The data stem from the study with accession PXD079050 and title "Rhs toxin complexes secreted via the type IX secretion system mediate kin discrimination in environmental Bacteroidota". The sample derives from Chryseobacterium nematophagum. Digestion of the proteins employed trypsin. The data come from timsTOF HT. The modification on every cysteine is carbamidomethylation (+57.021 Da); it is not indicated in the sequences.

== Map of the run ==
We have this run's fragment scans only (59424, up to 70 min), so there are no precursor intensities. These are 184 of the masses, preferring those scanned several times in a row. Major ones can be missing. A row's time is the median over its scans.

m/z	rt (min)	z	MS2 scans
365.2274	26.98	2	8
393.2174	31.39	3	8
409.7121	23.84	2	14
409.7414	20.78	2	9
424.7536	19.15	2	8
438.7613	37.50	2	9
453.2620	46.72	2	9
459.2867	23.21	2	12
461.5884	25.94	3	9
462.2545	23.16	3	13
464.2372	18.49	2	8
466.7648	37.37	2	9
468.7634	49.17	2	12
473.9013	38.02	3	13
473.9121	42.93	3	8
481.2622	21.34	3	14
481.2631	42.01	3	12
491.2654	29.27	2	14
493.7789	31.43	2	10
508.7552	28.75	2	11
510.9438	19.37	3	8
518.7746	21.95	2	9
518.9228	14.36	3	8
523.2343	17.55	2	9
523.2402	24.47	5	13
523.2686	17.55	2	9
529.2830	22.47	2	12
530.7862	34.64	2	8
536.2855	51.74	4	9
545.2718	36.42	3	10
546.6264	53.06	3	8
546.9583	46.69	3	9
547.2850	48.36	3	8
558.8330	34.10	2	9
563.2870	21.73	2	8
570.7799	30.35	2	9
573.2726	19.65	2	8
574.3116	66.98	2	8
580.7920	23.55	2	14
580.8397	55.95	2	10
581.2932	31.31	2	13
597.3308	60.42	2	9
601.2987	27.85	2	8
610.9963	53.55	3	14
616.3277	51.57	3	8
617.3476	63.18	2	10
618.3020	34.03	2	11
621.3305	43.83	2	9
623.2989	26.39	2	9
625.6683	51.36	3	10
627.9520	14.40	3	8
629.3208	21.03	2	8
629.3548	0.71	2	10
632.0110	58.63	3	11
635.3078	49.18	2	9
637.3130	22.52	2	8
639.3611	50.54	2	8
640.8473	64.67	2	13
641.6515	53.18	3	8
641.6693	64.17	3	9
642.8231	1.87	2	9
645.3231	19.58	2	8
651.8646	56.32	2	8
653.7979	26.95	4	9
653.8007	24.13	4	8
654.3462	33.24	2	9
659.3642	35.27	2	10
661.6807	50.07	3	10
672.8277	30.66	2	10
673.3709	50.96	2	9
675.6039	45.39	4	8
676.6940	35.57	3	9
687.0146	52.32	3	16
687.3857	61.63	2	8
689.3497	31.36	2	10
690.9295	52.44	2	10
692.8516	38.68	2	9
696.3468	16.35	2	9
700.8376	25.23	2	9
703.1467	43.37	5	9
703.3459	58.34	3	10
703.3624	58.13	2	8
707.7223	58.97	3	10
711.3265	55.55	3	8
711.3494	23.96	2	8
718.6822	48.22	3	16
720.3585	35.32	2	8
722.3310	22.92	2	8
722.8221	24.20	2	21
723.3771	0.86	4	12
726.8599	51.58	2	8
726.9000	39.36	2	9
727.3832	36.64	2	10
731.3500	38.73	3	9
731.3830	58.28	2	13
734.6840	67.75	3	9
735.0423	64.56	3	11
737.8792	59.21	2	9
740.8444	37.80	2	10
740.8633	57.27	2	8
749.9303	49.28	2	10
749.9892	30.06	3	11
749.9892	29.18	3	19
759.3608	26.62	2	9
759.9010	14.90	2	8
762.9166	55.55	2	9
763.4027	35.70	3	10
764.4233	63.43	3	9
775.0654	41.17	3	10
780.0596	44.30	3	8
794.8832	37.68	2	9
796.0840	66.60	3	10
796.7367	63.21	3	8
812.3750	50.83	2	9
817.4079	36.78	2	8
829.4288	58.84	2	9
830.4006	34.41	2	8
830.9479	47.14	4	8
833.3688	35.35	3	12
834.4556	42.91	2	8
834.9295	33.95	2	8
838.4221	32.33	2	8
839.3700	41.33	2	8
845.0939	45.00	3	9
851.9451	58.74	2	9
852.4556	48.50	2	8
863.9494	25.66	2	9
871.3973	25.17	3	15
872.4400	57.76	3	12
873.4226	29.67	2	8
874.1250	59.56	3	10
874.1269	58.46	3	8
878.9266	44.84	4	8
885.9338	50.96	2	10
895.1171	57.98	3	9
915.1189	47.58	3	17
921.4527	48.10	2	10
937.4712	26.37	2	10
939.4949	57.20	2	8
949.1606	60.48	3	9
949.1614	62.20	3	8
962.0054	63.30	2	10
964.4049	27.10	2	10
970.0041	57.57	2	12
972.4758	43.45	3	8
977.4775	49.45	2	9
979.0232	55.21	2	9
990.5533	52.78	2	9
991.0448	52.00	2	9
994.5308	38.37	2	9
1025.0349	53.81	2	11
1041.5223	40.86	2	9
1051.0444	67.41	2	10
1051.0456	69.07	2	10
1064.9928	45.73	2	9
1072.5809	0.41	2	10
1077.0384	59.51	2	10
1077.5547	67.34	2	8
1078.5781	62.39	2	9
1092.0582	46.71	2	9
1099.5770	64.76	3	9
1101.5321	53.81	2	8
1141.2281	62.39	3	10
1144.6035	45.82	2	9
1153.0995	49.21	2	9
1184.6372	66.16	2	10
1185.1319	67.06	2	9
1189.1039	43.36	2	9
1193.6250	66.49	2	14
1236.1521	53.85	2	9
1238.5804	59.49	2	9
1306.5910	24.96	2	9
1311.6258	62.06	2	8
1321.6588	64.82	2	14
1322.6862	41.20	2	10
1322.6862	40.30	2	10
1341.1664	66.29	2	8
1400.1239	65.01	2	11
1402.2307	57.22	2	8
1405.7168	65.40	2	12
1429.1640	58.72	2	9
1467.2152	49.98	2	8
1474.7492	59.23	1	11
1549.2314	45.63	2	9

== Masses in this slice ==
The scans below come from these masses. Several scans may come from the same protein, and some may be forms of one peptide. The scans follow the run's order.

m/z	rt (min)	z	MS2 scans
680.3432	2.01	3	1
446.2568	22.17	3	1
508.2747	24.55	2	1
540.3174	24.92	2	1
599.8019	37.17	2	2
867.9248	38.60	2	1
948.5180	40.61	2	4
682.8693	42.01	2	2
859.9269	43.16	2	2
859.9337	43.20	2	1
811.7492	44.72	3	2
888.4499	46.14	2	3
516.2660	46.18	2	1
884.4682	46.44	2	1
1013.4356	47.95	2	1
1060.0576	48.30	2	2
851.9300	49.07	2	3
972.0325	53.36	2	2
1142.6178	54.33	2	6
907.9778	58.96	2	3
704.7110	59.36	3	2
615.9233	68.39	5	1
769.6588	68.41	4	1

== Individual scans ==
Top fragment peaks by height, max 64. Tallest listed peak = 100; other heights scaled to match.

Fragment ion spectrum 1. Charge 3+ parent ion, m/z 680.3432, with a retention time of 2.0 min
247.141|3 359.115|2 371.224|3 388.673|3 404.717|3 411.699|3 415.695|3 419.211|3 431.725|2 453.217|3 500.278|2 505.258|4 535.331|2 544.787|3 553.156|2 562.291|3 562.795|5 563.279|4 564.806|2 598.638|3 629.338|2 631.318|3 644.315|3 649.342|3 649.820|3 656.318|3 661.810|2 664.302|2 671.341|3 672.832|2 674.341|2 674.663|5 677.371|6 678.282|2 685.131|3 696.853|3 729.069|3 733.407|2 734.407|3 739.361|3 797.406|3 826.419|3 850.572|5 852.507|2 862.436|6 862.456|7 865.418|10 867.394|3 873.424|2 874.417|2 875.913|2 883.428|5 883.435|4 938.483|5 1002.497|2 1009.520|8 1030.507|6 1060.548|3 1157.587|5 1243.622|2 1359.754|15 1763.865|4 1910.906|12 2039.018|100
Fragment assignments:
431.725 → y_7++
505.258 → y_8++
562.291 → b_5
629.338 → y_5-NH3
631.318 → b_6-H2O
649.342 → b_6
674.341 → precursor-H2O+++
674.663 → precursor-NH3+++
733.407 → y_6
739.361 → y_12++
862.456 → y_7
865.418 → b_8-H2O
873.424 → b_15-H2O++
874.417 → y_15++
883.428 → b_8
1002.497 → a_9
1009.520 → y_8
1030.507 → b_9
1243.622 → y_10
1763.865 → b_15
1910.906 → y_16
2039.018 → precursor
Putative IDs: {"KYGNVSFSFFESLKEEK": 0.50, "KYGNVSFSFFESIKEEK": 0.50}
Protein: Methyltransferase domain-containing protein (D1632_05140, A0A3M7LFJ4)

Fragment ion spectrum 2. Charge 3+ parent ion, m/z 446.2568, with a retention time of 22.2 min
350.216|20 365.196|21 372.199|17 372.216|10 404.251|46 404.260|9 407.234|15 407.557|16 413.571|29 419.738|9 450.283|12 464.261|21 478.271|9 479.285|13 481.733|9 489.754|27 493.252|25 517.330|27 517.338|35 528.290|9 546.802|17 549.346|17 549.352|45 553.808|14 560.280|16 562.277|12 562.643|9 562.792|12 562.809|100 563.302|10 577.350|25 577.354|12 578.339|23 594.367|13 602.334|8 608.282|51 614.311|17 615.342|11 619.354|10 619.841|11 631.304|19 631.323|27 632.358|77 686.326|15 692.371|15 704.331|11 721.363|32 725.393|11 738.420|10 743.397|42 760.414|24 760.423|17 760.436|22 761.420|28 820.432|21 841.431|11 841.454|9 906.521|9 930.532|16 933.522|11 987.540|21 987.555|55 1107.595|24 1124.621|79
Fragment assignments:
350.216 → b_3
365.196 → LHGG internal
372.199 → y_6-NH3++
404.251 → y_3
407.234 → b_4
464.261 → b_5
517.338 → y_4
549.352 → a_6
553.808 → y_10-H2O++
562.809 → y_10++
577.350 → b_6
615.342 → y_5-NH3
619.354 → y_11++
632.358 → y_5
743.397 → y_6-NH3
760.423 → y_6
820.432 → b_8
930.532 → y_8
933.522 → b_9
987.540 → y_9
1107.595 → y_10-NH3
1124.621 → y_10
Putative IDs: {"VLHGGIQDLKEK": 0.99}
Protein: Aminotransferase class I/II-fold pyridoxal phosphate-dependent enzyme (D1632_11650, A0A3M7L6C9)

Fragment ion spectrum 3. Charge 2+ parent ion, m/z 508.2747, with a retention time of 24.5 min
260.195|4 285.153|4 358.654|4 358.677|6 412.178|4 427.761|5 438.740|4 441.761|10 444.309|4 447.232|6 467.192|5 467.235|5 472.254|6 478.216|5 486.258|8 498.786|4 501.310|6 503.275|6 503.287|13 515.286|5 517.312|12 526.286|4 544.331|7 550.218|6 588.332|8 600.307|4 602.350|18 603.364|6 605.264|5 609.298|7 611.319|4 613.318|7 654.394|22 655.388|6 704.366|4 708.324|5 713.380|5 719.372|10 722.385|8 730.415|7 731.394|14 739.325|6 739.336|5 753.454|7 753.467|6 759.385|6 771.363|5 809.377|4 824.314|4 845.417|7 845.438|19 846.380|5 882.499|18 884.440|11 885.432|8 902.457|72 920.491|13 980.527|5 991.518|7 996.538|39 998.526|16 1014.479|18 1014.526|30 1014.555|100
Fragment assignments:
260.195 → y_2
285.153 → b_3
486.258 → y_4-NH3
503.287 → y_4
602.350 → y_5
609.298 → b_6-H2O
713.380 → y_6-H2O
731.394 → y_6
739.325 → b_7-NH3
845.438 → y_7
884.440 → y_8-H2O
885.432 → y_8-NH3
902.457 → y_8
Putative IDs: {"IGNEVNELK": 0.99}
Protein: Aminotransferase class I/II-fold pyridoxal phosphate-dependent enzyme (D1632_11650, A0A3M7L6C9)

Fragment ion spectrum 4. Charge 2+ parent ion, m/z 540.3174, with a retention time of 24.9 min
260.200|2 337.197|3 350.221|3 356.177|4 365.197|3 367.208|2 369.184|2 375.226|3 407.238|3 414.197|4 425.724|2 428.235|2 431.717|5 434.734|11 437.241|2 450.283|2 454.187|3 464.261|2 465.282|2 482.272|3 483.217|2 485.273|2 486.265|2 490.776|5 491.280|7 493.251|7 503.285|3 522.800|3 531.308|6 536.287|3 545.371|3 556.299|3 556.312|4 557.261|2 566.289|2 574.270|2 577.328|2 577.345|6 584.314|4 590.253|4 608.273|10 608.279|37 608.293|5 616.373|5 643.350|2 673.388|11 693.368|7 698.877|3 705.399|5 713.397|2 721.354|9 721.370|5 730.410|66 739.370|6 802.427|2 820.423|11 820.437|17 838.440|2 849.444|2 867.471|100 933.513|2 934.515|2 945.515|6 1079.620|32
Compared with scan 2, this peptide measures about 257.13 Da lighter. The peaks in common include scan 2's b_3, b_4, b_5, b_6, b_8 and b_9. Shifted by that mass: scan 2's y_5 to 375.226 (y_3 here), y_6 to 503.285 (y_4 here), y_8 to 673.388 (y_6 here), y_9 to 730.410 (y_7 here).
Fragment assignments:
260.200 → y_2
337.197 → y_6++
350.221 → b_3
375.226 → y_3
407.238 → b_4
414.197 → GIQD internal
425.724 → y_8-NH3++
464.261 → b_5
482.272 → y_9-NH3++
485.273 → y_4-H2O
486.265 → y_4-NH3
490.776 → y_9++
503.285 → y_4
531.308 → precursor-H2O++
577.345 → b_6
616.373 → y_5
673.388 → y_6
705.399 → b_7
730.410 → y_7
802.427 → b_8-H2O
820.437 → b_8
849.444 → y_8-H2O
867.471 → y_8
933.513 → b_9
934.515 → b_9 iso1
1079.620 → precursor
Putative IDs: {"VLHGGIQDLK": 0.99}
Protein: Aminotransferase class I/II-fold pyridoxal phosphate-dependent enzyme (D1632_11650, A0A3M7L6C9)

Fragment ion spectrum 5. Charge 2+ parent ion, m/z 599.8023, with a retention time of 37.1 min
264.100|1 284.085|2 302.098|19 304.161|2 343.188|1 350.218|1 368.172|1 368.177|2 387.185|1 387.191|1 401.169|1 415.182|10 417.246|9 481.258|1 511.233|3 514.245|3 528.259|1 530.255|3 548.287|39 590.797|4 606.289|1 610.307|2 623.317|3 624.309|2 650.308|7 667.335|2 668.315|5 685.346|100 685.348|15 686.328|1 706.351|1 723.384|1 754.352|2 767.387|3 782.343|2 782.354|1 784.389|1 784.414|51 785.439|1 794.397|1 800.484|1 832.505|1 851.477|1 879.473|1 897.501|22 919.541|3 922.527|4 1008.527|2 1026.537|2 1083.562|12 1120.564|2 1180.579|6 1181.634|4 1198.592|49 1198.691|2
Fragment assignments:
284.085 → b_3-H2O
302.098 → b_3
304.161 → y_2
350.218 → LVH internal
368.177 → VHM internal
387.185 → a_4
415.182 → b_4
417.246 → y_3
481.258 → LVHM internal
511.233 → HMLE internal
548.287 → y_4
590.797 → precursor-H2O++
667.335 → y_5-H2O
668.315 → y_5-NH3
685.346 → y_5
754.352 → a_7
767.387 → y_6-NH3
782.354 → b_7
784.414 → y_6
897.501 → y_7
1008.527 → y_8-H2O
1026.537 → y_8
1083.562 → y_9
1198.592 → precursor
Putative IDs: {"DGELVHMLER": 0.99}
Protein: BrxA/BrxB family bacilliredoxin (D1632_01705, A0A3M7LGQ2)

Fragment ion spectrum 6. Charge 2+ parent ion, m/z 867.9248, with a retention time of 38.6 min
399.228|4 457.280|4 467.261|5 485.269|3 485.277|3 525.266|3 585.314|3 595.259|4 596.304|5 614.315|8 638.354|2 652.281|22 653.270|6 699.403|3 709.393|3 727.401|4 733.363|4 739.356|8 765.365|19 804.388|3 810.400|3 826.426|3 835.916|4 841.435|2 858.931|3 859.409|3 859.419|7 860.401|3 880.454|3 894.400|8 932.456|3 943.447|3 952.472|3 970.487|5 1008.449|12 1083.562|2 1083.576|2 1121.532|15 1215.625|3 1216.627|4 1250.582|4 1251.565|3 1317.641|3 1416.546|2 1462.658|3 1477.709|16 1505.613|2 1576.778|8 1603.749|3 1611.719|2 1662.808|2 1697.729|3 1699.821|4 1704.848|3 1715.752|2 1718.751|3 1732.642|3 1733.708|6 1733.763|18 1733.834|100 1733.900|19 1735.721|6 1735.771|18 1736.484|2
Fragment assignments:
457.280 → a_6
467.261 → b_6-H2O
485.269 → b_6
595.259 → y_5
596.304 → b_7-H2O
614.315 → b_7
652.281 → y_6
699.403 → a_8
709.393 → b_8-H2O
727.401 → b_8
739.356 → y_14++
765.365 → y_7
841.435 → b_9
858.931 → precursor-H2O++
859.409 → precursor-NH3++
894.400 → y_8
952.472 → b_10-H2O
970.487 → b_10
1008.449 → y_9
1083.562 → b_11
1121.532 → y_10
1250.582 → y_11
1477.709 → y_14
1576.778 → y_15
Putative IDs: {"ASVGGLEINEIGGM(+15.99)M(+15.99)PK": 0.99}
Protein: Aminotransferase class I/II-fold pyridoxal phosphate-dependent enzyme (D1632_11650, A0A3M7L6C9)

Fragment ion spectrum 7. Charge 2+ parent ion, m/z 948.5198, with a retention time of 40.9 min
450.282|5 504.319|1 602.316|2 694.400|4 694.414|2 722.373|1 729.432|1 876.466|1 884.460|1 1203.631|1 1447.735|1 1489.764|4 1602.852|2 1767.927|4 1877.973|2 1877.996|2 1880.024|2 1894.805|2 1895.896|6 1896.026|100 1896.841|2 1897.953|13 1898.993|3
Fragment assignments:
450.282 → b_4
694.400 → b_6
884.460 → y_16++
1489.764 → b_14
1602.852 → b_15
1767.927 → y_16
1896.026 → precursor
Putative IDs: {"KHLAPFPPSSPCVALFK": 0.90}
Protein: BrxA/BrxB family bacilliredoxin (D1632_01705, A0A3M7LGQ2)

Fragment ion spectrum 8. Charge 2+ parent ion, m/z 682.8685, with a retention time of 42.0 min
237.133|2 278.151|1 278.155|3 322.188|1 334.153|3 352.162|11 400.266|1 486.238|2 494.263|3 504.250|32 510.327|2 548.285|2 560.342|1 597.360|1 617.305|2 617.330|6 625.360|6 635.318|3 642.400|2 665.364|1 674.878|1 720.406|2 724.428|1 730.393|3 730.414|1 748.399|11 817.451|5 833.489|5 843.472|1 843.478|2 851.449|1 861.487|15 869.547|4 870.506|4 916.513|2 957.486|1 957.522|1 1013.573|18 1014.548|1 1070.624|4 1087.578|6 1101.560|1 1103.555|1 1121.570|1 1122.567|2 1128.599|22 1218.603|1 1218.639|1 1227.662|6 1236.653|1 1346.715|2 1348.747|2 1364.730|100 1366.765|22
Fragment assignments:
237.133 → b_2
278.155 → y_2
334.153 → b_3-H2O
352.162 → b_3
486.238 → y_4-H2O
504.250 → y_4
510.327 → PVSLL internal
548.285 → b_5
617.305 → b_6-H2O
617.330 → y_5
635.318 → b_6
720.406 → a_7
730.393 → b_7-H2O
730.414 → y_6
748.399 → b_7
817.451 → y_7
833.489 → a_8
843.472 → b_8-H2O
861.487 → b_8
916.513 → y_8
1013.573 → y_9
1087.578 → b_10
1128.599 → y_10
1218.603 → b_11
1227.662 → y_11
1364.730 → precursor
Putative IDs: {"HVDPVSLLPEMK": 0.99}
Protein: Aminotransferase class I/II-fold pyridoxal phosphate-dependent enzyme (D1632_11650, A0A3M7L6C9)

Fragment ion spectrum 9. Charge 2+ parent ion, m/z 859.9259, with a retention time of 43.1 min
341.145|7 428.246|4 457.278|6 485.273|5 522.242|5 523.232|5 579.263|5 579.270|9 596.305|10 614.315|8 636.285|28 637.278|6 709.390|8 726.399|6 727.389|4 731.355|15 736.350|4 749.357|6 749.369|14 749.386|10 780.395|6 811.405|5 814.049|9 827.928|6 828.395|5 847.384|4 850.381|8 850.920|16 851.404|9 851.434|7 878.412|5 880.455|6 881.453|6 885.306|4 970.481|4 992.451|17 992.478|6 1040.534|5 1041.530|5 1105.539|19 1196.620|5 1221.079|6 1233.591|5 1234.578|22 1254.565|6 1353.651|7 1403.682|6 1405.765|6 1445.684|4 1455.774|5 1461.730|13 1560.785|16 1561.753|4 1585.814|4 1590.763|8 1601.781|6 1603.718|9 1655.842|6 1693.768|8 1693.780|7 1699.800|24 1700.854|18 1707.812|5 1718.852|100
Against scan 6, the neutral mass is about 16.00 Da lighter. The peaks in common include that scan's b_6, b_7, b_8 and b_10. Shifted by that mass: scan 6's y_5 to 579.263, y_6 to 636.285, y_7 to 749.369, y_8 to 878.412, y_9 to 992.451.
Fragment assignments:
457.278 → a_6
485.273 → b_6
522.242 → y_4
579.263 → y_5
596.305 → b_7-H2O
614.315 → b_7
636.285 → y_6
709.390 → b_8-H2O
727.389 → b_8
731.355 → y_14++
749.369 → y_7
827.928 → precursor-CH4SO++
850.920 → precursor-H2O++
851.404 → precursor-NH3++
878.412 → y_8
970.481 → b_10
992.451 → y_9
1105.539 → y_10
1234.578 → y_11
1560.785 → y_15
1718.852 → precursor
Putative IDs: {"ASVGGLEINEIGGMM(+15.99)PK": 0.55, "ASVGGLEINEIGGM(+15.99)MPK": 0.45}
Protein: Aminotransferase class I/II-fold pyridoxal phosphate-dependent enzyme (D1632_11650, A0A3M7L6C9)

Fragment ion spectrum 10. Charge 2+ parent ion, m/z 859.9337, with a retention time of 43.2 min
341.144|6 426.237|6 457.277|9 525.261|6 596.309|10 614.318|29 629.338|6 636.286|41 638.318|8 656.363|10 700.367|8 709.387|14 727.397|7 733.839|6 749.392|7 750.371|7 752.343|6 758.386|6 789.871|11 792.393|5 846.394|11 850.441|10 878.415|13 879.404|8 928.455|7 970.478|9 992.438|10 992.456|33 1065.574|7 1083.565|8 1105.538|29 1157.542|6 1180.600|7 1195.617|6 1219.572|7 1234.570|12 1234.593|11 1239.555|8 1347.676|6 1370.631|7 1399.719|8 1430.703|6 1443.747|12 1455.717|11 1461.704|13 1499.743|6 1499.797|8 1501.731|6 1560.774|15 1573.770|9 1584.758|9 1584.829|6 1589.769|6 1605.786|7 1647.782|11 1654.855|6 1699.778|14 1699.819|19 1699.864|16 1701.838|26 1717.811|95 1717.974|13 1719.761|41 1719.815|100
Relative to scan 6, this peptide measures about 15.98 Da lighter. Shared peaks include that scan's b_7, b_8, b_10 and b_11. Moved by the same mass: that scan's y_6 to 636.286, y_8 to 878.415, y_9 to 992.456, y_10 to 1105.538, y_14 to 1461.704.
Fragment assignments:
596.309 → b_7-H2O
614.318 → b_7
636.286 → y_6
709.387 → b_8-H2O
727.397 → b_8
878.415 → y_8
928.455 → y_9-CH4SO
970.478 → b_10
992.456 → y_9
1065.574 → b_11-H2O
1083.565 → b_11
1105.538 → y_10
1180.600 → b_13-NH3
1234.570 → y_11
1347.676 → y_12
1461.704 → y_14
1560.774 → y_15
1647.782 → y_16
Putative IDs: {"ASVGGLEINEIGGM(+15.99)MPK": 0.50, "ASVGGLEINEIGGMM(+15.99)PK": 0.45}
Protein: Aminotransferase class I/II-fold pyridoxal phosphate-dependent enzyme (D1632_11650, A0A3M7L6C9)

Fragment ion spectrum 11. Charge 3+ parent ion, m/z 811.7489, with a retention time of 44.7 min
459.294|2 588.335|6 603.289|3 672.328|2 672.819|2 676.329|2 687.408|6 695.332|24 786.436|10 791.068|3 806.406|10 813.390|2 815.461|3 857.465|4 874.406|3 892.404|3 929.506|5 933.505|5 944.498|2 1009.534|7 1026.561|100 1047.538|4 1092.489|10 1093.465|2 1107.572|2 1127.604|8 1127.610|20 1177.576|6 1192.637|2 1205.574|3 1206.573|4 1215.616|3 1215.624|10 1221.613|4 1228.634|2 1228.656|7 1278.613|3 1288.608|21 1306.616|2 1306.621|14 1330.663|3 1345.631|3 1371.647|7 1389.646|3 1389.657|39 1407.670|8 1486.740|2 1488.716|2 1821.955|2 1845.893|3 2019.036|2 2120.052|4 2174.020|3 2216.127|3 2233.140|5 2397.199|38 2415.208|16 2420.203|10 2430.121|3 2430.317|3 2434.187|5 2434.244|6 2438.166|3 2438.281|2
Fragment assignments:
459.294 → y_4
588.335 → y_5
603.289 → b_11++
687.408 → y_6
695.332 → b_13-H2O++
815.461 → y_7
929.506 → y_8
1009.534 → y_9-NH3
1026.561 → y_9
1092.489 → b_10
1127.604 → y_10
1177.576 → a_11
1205.574 → b_11
1206.573 → b_11 iso1
1228.656 → y_11
1288.608 → b_12-H2O
1306.616 → b_12
1389.657 → b_13-H2O
1407.670 → b_13
1845.893 → b_17
2120.052 → y_19
2174.020 → b_20
2216.127 → y_20-NH3
2233.140 → y_20
Putative IDs: {"AELTDKGFDDLTTPNQVEQALK": 0.99}
Protein: BrxA/BrxB family bacilliredoxin (D1632_01705, A0A3M7LGQ2)

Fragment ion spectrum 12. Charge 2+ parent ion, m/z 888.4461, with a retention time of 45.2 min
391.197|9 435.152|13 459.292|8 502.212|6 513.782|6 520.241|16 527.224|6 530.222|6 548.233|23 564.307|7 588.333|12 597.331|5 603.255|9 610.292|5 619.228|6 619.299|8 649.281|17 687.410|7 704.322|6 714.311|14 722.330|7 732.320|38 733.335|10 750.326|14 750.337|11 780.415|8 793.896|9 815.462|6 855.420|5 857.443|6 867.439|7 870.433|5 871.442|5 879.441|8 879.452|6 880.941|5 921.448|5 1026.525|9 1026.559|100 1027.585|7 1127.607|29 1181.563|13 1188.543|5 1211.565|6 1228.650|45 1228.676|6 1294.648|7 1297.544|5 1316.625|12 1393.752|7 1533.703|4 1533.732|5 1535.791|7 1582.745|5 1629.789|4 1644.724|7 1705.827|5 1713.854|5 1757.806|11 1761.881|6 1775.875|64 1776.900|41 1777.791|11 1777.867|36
Compared with scan 11, this peptide measures about 657.35 Da lighter. Recurring here: scan 11's y_4, y_5, y_6, y_7, y_9, y_10 and y_11. Moved by the same mass: scan 11's b_10 to 435.152 (b_4 here), b_11 to 548.233 (b_5 here), b_12 to 649.281 (b_6 here), b_13 to 750.326 (b_7 here), b_17 to 1188.543 (b_11 here).
Fragment assignments:
435.152 → b_4
459.292 → y_4
513.782 → y_9++
520.241 → a_5
530.222 → b_5-H2O
548.233 → b_5
564.307 → y_10++
588.333 → y_5
649.281 → b_6
687.410 → y_6
722.330 → a_7
732.320 → b_7-H2O
750.326 → b_7
815.462 → y_7
879.441 → precursor-H2O++
1026.559 → y_9
1127.607 → y_10
1188.543 → b_11
1228.650 → y_11
1629.789 → b_15
1775.875 → precursor
Putative IDs: {"GFDDLTTPNQVEQALK": 0.99}
Protein: BrxA/BrxB family bacilliredoxin (D1632_01705, A0A3M7LGQ2)

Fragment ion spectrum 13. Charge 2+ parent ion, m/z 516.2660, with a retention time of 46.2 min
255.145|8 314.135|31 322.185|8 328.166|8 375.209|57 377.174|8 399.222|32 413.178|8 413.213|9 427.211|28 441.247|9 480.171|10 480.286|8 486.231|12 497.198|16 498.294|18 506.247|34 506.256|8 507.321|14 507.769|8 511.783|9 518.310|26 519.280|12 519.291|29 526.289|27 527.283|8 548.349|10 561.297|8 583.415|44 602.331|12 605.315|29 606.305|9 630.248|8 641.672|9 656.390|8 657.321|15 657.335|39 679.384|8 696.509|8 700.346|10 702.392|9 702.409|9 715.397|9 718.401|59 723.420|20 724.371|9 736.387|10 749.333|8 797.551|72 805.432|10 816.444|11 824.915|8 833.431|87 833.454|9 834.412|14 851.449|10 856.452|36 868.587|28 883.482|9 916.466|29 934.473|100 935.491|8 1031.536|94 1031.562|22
Fragment assignments:
314.135 → b_3
375.209 → y_3
399.222 → a_4
427.211 → b_4
498.294 → a_5
506.247 → y_4
526.289 → b_5
605.315 → y_5
657.321 → b_6
718.401 → y_6
833.431 → y_7
916.466 → y_8-H2O
934.473 → y_8
Putative IDs: {"PTDLVMPMK": 0.99}
Protein: BrxA/BrxB family bacilliredoxin (D1632_01705, A0A3M7LGQ2)

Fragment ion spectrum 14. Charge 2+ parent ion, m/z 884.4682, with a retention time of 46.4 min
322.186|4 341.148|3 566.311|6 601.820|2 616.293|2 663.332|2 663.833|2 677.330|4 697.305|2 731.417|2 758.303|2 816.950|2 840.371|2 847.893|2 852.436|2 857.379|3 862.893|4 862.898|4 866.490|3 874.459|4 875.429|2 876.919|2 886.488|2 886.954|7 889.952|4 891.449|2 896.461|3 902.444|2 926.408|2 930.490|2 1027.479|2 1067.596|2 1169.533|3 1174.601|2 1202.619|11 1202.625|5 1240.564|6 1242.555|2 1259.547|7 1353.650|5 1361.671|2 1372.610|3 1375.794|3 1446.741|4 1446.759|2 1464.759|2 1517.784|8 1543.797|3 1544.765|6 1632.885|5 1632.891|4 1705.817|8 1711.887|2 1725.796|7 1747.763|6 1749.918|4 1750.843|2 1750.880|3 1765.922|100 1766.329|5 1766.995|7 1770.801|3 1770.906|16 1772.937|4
Against scan 7, this peptide measures about 128.10 Da lighter. Shifted by that mass: that scan's b_4 to 322.186 (b_3 here), b_6 to 566.311 (b_5 here), b_14 to 1361.671 (b_13 here).
Fragment assignments:
322.186 → b_3
566.311 → b_5
601.820 → y_11++
1202.625 → y_11
1361.671 → b_13
1446.741 → y_13
1517.784 → y_14
Putative IDs: {"HLAPFPPSSPCVALFK": 0.90}
Protein: BrxA/BrxB family bacilliredoxin (D1632_01705, A0A3M7LGQ2)

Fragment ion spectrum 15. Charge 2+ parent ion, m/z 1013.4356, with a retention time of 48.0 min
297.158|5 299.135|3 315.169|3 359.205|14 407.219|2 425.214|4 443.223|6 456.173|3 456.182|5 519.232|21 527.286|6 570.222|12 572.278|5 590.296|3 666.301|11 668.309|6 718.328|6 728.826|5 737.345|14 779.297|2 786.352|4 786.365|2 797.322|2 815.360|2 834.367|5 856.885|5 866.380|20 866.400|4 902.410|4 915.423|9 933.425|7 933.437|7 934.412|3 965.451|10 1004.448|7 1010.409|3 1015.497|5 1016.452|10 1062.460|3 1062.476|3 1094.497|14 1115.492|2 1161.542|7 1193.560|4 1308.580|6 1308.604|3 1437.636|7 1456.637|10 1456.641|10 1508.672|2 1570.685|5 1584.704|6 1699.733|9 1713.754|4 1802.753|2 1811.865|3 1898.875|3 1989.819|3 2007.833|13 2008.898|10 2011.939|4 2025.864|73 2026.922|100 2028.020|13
Fragment assignments:
299.135 → a_2
456.173 → b_3
570.222 → b_4
668.309 → y_5
728.826 → y_12++
779.297 → b_6-NH3
902.410 → y_7
1010.409 → b_8
1016.452 → y_8
1456.641 → y_12
1570.685 → y_13
1699.733 → y_14
2025.864 → precursor
Putative IDs: {"YYENPEDVNSFMENFK": 0.90}
Protein: Aminotransferase class I/II-fold pyridoxal phosphate-dependent enzyme (D1632_11650, A0A3M7L6C9)
Looks chimeric with: GASVQFEDVEVEAFCPSR, charge 2, m/z 1013.96; its peaks: b_4 315.169, y_3 359.205, b_5 443.223, y_4 519.232, b_6 590.296, y_5 666.301, y_6 737.345, b_8 834.367, y_7 866.380, b_9 933.437, y_8 965.451, b_10 1062.476, y_9 1094.497, b_11 1161.542, y_10 1193.560, y_12 1437.636, y_13 1584.704

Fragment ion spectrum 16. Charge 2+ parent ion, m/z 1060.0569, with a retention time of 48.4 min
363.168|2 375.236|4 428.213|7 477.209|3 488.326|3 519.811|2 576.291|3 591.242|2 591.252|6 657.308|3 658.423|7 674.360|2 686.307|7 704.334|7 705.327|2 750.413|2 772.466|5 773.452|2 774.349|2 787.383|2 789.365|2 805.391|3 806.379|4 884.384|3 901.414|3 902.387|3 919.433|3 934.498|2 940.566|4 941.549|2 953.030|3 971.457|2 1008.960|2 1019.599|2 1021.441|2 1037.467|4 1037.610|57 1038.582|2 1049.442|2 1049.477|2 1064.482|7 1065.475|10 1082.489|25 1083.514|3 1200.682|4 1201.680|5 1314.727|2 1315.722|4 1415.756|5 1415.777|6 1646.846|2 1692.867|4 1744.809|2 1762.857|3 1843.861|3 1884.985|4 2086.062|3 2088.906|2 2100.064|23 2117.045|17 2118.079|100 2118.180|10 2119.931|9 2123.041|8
Fragment assignments:
363.168 → b_3
375.236 → y_3
477.209 → b_4
488.326 → y_4
591.252 → b_5
658.423 → y_6
704.334 → b_6
772.466 → y_7
787.383 → b_7-H2O
805.391 → b_7
901.414 → b_8-H2O
902.387 → b_8-NH3
919.433 → b_8
934.498 → y_17-NH3++
940.566 → y_9
1019.599 → y_10-H2O
1037.610 → y_10
1064.482 → b_9-H2O
1065.475 → b_9-NH3
1082.489 → b_9
1200.682 → y_11
1201.680 → y_11 iso1
1314.727 → y_12
1415.756 → y_13
1884.985 → y_17
Putative IDs: {"AYQNNLTNYPPANGLLSLR": 0.99}
Protein: Aminotransferase class I/II-fold pyridoxal phosphate-dependent enzyme (D1632_11650, A0A3M7L6C9)

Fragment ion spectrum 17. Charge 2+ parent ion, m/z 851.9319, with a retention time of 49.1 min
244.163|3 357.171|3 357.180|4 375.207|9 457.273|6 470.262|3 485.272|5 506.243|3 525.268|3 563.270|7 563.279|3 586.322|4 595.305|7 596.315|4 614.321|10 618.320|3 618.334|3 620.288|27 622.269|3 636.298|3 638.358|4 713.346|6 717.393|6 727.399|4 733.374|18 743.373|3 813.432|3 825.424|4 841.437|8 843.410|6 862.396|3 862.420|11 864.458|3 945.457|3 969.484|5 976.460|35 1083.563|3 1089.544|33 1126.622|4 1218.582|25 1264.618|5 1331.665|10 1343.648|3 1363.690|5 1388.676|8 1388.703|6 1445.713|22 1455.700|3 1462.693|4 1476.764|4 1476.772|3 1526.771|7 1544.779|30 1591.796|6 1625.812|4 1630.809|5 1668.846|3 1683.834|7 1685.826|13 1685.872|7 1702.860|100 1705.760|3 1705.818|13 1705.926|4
Against scan 6, the neutral mass is about 31.99 Da lighter. Shared peaks include scan 6's b_6, b_7, b_8, b_9 and b_11. Moved by the same mass: scan 6's y_5 to 563.270, y_6 to 620.288, y_7 to 733.374, y_8 to 862.420, y_9 to 976.460.
Fragment assignments:
244.163 → y_2
375.207 → y_3
470.262 → LEIN internal
485.272 → b_6
506.243 → y_4
563.270 → y_5
586.322 → a_7
596.315 → b_7-H2O
614.321 → b_7
620.288 → y_6
727.399 → b_8
733.374 → y_7
841.437 → b_9
843.410 → precursor-NH3++
862.420 → y_8
976.460 → y_9
1083.563 → b_11
1089.544 → y_10
1218.582 → y_11
1331.665 → y_12
1388.703 → y_13
1445.713 → y_14
1526.771 → y_15-H2O
1544.779 → y_15
1702.860 → precursor
Putative IDs: {"ASVGGLEINEIGGMMPK": 0.99}
Protein: Aminotransferase class I/II-fold pyridoxal phosphate-dependent enzyme (D1632_11650, A0A3M7L6C9)
Looks chimeric with: VQLVGDDLFVTNVER, charge 2, m/z 852.46; its peaks: y_5 618.320, y_6 717.393, y_7 864.458, y_11 1264.618, y_12 1363.690, y_13 1476.772

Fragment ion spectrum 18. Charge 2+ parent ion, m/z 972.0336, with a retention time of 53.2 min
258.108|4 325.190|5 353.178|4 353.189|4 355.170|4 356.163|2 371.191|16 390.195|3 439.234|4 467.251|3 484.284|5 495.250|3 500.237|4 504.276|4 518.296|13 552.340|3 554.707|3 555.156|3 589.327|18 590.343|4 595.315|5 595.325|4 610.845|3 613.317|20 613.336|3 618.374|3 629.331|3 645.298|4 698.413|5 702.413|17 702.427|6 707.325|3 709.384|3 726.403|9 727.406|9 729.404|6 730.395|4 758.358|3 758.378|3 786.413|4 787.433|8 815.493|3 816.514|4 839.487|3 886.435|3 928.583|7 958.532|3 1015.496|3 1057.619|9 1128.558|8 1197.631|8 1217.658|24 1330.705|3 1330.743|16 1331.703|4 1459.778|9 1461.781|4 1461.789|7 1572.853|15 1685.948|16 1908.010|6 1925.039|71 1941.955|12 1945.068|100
Fragment assignments:
258.108 → b_2
353.178 → b_3-H2O
371.191 → b_3
467.251 → b_4-NH3
484.284 → b_4
518.296 → y_4
589.327 → y_5
595.315 → b_5-H2O
613.317 → b_5
702.413 → y_6
709.384 → b_6-NH3
726.403 → b_6
730.395 → y_12++
815.493 → y_7
886.435 → b_7
928.583 → y_8
1057.619 → y_9
1128.558 → b_9
1217.658 → y_10
1330.743 → y_11
1459.778 → y_12
1572.853 → y_13
1685.948 → y_14
Putative IDs: {"EQLLEICELILAENKK": 0.99}
Protein: Aminotransferase class I/II-fold pyridoxal phosphate-dependent enzyme (D1632_11650, A0A3M7L6C9)

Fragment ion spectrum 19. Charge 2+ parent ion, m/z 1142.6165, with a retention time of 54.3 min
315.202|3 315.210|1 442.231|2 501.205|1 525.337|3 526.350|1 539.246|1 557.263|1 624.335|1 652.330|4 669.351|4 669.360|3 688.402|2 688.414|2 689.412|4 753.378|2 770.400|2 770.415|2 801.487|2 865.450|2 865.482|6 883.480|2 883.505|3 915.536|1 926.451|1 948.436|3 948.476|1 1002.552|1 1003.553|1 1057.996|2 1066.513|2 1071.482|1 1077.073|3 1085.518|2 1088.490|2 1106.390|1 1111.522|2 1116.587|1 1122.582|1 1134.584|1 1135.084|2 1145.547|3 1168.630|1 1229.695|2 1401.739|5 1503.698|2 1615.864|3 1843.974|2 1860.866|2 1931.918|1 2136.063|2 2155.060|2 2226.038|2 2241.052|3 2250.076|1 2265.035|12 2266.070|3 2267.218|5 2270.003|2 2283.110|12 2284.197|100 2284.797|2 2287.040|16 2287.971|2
Fragment assignments:
315.202 → y_3
442.231 → b_5
525.337 → y_5
539.246 → b_6-NH3
652.330 → b_7-NH3
669.360 → b_7
688.402 → y_6
753.378 → b_8-NH3
770.400 → b_8
801.487 → y_7
865.482 → b_9-H2O
883.480 → b_9
915.536 → y_8
1002.552 → y_9
1003.553 → y_9 iso1
1116.587 → y_10
1168.630 → b_12
1229.695 → y_11
1401.739 → y_13
1615.864 → y_15
Putative IDs: {"GAEIANLTIGDLNSNIYPIPAK": 0.99}
Protein: Aminotransferase class I/II-fold pyridoxal phosphate-dependent enzyme (D1632_11650, A0A3M7L6C9)

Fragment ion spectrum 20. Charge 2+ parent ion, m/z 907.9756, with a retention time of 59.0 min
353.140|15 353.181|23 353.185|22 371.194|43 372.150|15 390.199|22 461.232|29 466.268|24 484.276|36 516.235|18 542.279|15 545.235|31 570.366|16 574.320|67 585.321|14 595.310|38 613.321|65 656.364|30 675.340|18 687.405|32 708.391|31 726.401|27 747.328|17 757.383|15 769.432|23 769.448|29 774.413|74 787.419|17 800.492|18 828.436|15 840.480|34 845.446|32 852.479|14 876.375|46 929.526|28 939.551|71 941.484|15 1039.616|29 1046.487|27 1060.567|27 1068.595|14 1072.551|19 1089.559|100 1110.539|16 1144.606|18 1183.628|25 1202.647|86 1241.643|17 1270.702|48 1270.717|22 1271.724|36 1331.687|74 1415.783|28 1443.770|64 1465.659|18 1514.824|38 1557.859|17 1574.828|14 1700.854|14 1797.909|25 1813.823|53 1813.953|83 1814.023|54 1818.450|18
Compared with scan 18, this peptide measures about 128.12 Da lighter. The peaks in common include scan 18's b_3, b_4, b_5 and b_6. Moved by the same mass: scan 18's y_10 to 1089.559 (y_9 here), y_11 to 1202.647 (y_10 here), y_12 to 1331.687 (y_11 here), y_14 to 1557.859 (y_13 here).
Fragment assignments:
353.181 → b_3-H2O
371.194 → b_3
390.199 → y_3
461.232 → y_4
466.268 → b_4-H2O
484.276 → b_4
574.320 → y_5
585.321 → a_5
595.310 → b_5-H2O
613.321 → b_5
687.405 → y_6
708.391 → b_6-H2O
726.401 → b_6
800.492 → y_7
929.526 → y_8
1089.559 → y_9
1110.539 → b_9-H2O
1202.647 → y_10
1241.643 → b_10
1331.687 → y_11
1557.859 → y_13
Putative IDs: {"EQLLEICELILAENK": 0.90}
Protein: Aminotransferase class I/II-fold pyridoxal phosphate-dependent enzyme (D1632_11650, A0A3M7L6C9)
Looks chimeric with: ADNPFPLPVDQIVFDK, charge 2, m/z 907.98; its peaks: b_5 545.235, y_9 1060.567, y_11 1270.702, y_13 1514.824

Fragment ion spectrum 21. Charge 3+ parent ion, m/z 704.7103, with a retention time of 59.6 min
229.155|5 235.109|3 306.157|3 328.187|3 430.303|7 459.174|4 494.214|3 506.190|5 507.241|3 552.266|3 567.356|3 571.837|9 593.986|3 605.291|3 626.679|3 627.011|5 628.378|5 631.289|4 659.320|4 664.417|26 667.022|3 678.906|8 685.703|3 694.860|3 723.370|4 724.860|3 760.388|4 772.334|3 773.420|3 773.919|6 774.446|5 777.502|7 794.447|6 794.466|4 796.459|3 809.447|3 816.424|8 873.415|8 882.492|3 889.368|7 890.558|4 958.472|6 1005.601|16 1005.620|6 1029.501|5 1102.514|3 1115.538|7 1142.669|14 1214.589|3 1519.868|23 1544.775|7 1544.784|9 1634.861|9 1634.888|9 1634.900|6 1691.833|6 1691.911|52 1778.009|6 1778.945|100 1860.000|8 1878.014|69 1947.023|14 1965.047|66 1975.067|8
Fragment assignments: none made
Putative IDs: unassigned

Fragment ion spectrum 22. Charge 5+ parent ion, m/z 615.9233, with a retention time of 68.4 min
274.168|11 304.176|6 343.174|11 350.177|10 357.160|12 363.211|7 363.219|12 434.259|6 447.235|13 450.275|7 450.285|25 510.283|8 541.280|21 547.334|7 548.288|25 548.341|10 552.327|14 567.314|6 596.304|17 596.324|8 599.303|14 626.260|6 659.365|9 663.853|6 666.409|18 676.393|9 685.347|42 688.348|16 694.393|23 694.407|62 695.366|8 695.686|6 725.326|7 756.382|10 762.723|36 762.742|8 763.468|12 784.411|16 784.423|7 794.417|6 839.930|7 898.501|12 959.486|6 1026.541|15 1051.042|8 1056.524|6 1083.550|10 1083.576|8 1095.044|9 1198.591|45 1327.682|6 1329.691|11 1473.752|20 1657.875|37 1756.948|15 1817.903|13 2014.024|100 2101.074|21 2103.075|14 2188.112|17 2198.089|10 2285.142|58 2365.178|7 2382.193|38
Against scan 5, the neutral mass is about 1876.99 Da heavier. The peaks in common include scan 5's y_4, y_5, y_6, y_8 and y_9.
Fragment assignments:
274.168 → b_5++
343.174 → y_5++
357.160 → PCV internal
450.285 → b_4
541.280 → PCVAL internal
547.334 → b_5
548.288 → y_4
626.260 → PPSSPC internal
663.853 → y_11++
666.409 → a_6
676.393 → b_6-H2O
685.347 → y_5
688.348 → PCVALF internal
694.407 → b_6
784.411 → y_6
1026.541 → y_8
1051.042 → y_18++
1083.550 → y_9
1198.591 → y_10
1473.752 → y_12
1657.875 → y_14
1756.948 → y_15
2014.024 → y_17
2101.074 → y_18
2188.112 → y_19
2285.142 → y_20
2365.178 → y_21-NH3
2382.193 → y_21
Putative IDs: {"KHLAPFPPSSPCVALFKDGELVHMLER": 0.99}
Protein: BrxA/BrxB family bacilliredoxin (D1632_01705, A0A3M7LGQ2)

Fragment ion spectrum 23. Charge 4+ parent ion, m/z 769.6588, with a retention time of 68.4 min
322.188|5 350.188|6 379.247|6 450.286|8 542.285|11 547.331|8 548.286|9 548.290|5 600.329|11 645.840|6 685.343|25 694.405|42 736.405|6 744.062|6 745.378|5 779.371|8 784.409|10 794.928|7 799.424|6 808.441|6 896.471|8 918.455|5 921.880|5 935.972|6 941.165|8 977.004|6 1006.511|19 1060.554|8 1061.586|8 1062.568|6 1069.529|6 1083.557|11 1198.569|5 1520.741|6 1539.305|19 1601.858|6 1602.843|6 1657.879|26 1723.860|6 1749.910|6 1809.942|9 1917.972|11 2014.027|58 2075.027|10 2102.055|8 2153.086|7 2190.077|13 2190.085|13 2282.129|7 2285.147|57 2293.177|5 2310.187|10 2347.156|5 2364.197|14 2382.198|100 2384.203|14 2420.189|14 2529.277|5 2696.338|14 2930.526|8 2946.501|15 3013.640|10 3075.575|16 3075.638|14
The same neutral mass as scan 22, at another charge and at about the same time. Shared peaks include scan 22's y_5, y_6, y_9, y_10, y_14, y_17, y_20 and y_21.
Fragment assignments:
322.188 → HLA internal
379.247 → b_3
450.286 → b_4
542.285 → y_9++
547.331 → b_5
548.286 → y_4
685.343 → y_5
694.405 → b_6
745.378 → b_14++
784.409 → y_6
1062.568 → b_10
1083.557 → y_9
1198.569 → y_10
1602.843 → b_15
1657.879 → y_14
1749.910 → b_16
2014.027 → y_17
2285.147 → y_20
2364.197 → y_21-H2O
2382.198 → y_21
2529.277 → y_22
2930.526 → y_26-NH3
3075.575 → precursor
Putative IDs: {"KHLAPFPPSSPCVALFKDGELVHMLER": 0.99}
Protein: BrxA/BrxB family bacilliredoxin (D1632_01705, A0A3M7LGQ2)

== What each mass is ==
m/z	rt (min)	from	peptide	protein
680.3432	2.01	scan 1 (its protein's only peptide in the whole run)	KYGNVSFSFFESLKEEK (I or L uncertain)	Methyltransferase domain-containing protein (A0A3M7LFJ4) (rests on one peptide)
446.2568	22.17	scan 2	VLHGGIQDLKEK	Aminotransferase class I/II-fold pyridoxal phosphate-dependent enzyme (A0A3M7L6C9)
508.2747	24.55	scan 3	IGNEVNELK	Aminotransferase class I/II-fold pyridoxal phosphate-dependent enzyme (A0A3M7L6C9)
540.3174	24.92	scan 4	VLHGGIQDLK	Aminotransferase class I/II-fold pyridoxal phosphate-dependent enzyme (A0A3M7L6C9)
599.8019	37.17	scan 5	DGELVHMLER	BrxA/BrxB family bacilliredoxin (A0A3M7LGQ2)
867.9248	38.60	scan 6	ASVGGLEINEIGGM(+15.99)M(+15.99)PK	Aminotransferase class I/II-fold pyridoxal phosphate-dependent enzyme (A0A3M7L6C9)
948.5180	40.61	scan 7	KHLAPFPPSSPCVALFK	BrxA/BrxB family bacilliredoxin (A0A3M7LGQ2)
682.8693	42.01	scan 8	HVDPVSLLPEMK	Aminotransferase class I/II-fold pyridoxal phosphate-dependent enzyme (A0A3M7L6C9)
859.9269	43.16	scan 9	ASVGGLEINEIGGMM(+15.99)PK (site uncertain)	Aminotransferase class I/II-fold pyridoxal phosphate-dependent enzyme (A0A3M7L6C9)
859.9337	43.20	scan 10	ASVGGLEINEIGGM(+15.99)MPK (site uncertain)	Aminotransferase class I/II-fold pyridoxal phosphate-dependent enzyme (A0A3M7L6C9)
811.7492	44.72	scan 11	AELTDKGFDDLTTPNQVEQALK	BrxA/BrxB family bacilliredoxin (A0A3M7LGQ2)
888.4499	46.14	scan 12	GFDDLTTPNQVEQALK	BrxA/BrxB family bacilliredoxin (A0A3M7LGQ2)
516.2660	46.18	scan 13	PTDLVMPMK	BrxA/BrxB family bacilliredoxin (A0A3M7LGQ2)
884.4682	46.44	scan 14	HLAPFPPSSPCVALFK	BrxA/BrxB family bacilliredoxin (A0A3M7LGQ2)
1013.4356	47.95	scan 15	YYENPEDVNSFMENFK	Aminotransferase class I/II-fold pyridoxal phosphate-dependent enzyme (A0A3M7L6C9)
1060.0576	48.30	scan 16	AYQNNLTNYPPANGLLSLR	Aminotransferase class I/II-fold pyridoxal phosphate-dependent enzyme (A0A3M7L6C9)
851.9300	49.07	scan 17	ASVGGLEINEIGGMMPK	Aminotransferase class I/II-fold pyridoxal phosphate-dependent enzyme (A0A3M7L6C9)
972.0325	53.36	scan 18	EQLLEICELILAENKK	Aminotransferase class I/II-fold pyridoxal phosphate-dependent enzyme (A0A3M7L6C9)
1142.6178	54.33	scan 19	GAEIANLTIGDLNSNIYPIPAK	Aminotransferase class I/II-fold pyridoxal phosphate-dependent enzyme (A0A3M7L6C9)
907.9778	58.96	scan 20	EQLLEICELILAENK	Aminotransferase class I/II-fold pyridoxal phosphate-dependent enzyme (A0A3M7L6C9)
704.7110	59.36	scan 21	unknown	-
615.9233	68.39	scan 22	KHLAPFPPSSPCVALFKDGELVHMLER	BrxA/BrxB family bacilliredoxin (A0A3M7LGQ2)
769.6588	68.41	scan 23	KHLAPFPPSSPCVALFKDGELVHMLER	BrxA/BrxB family bacilliredoxin (A0A3M7LGQ2)

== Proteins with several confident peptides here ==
- Scans 2, 3, 4, 6, 8, 9, 10, 15, 16, 17, 18, 19 and 20: 10 peptides of Aminotransferase class I/II-fold pyridoxal phosphate-dependent enzyme (D1632_11650, A0A3M7L6C9). These scans cover residues 18-26, 29-50, 58-76, 184-199, 224-235, 290-305, 314-325 and 392-408 of its 417 residues.
- Scans 5, 7, 11, 12, 13, 14, 22 and 23: 7 peptides of BrxA/BrxB family bacilliredoxin (D1632_01705, A0A3M7LGQ2). These scans cover residues 3-33 and 87-113 of its 136 residues.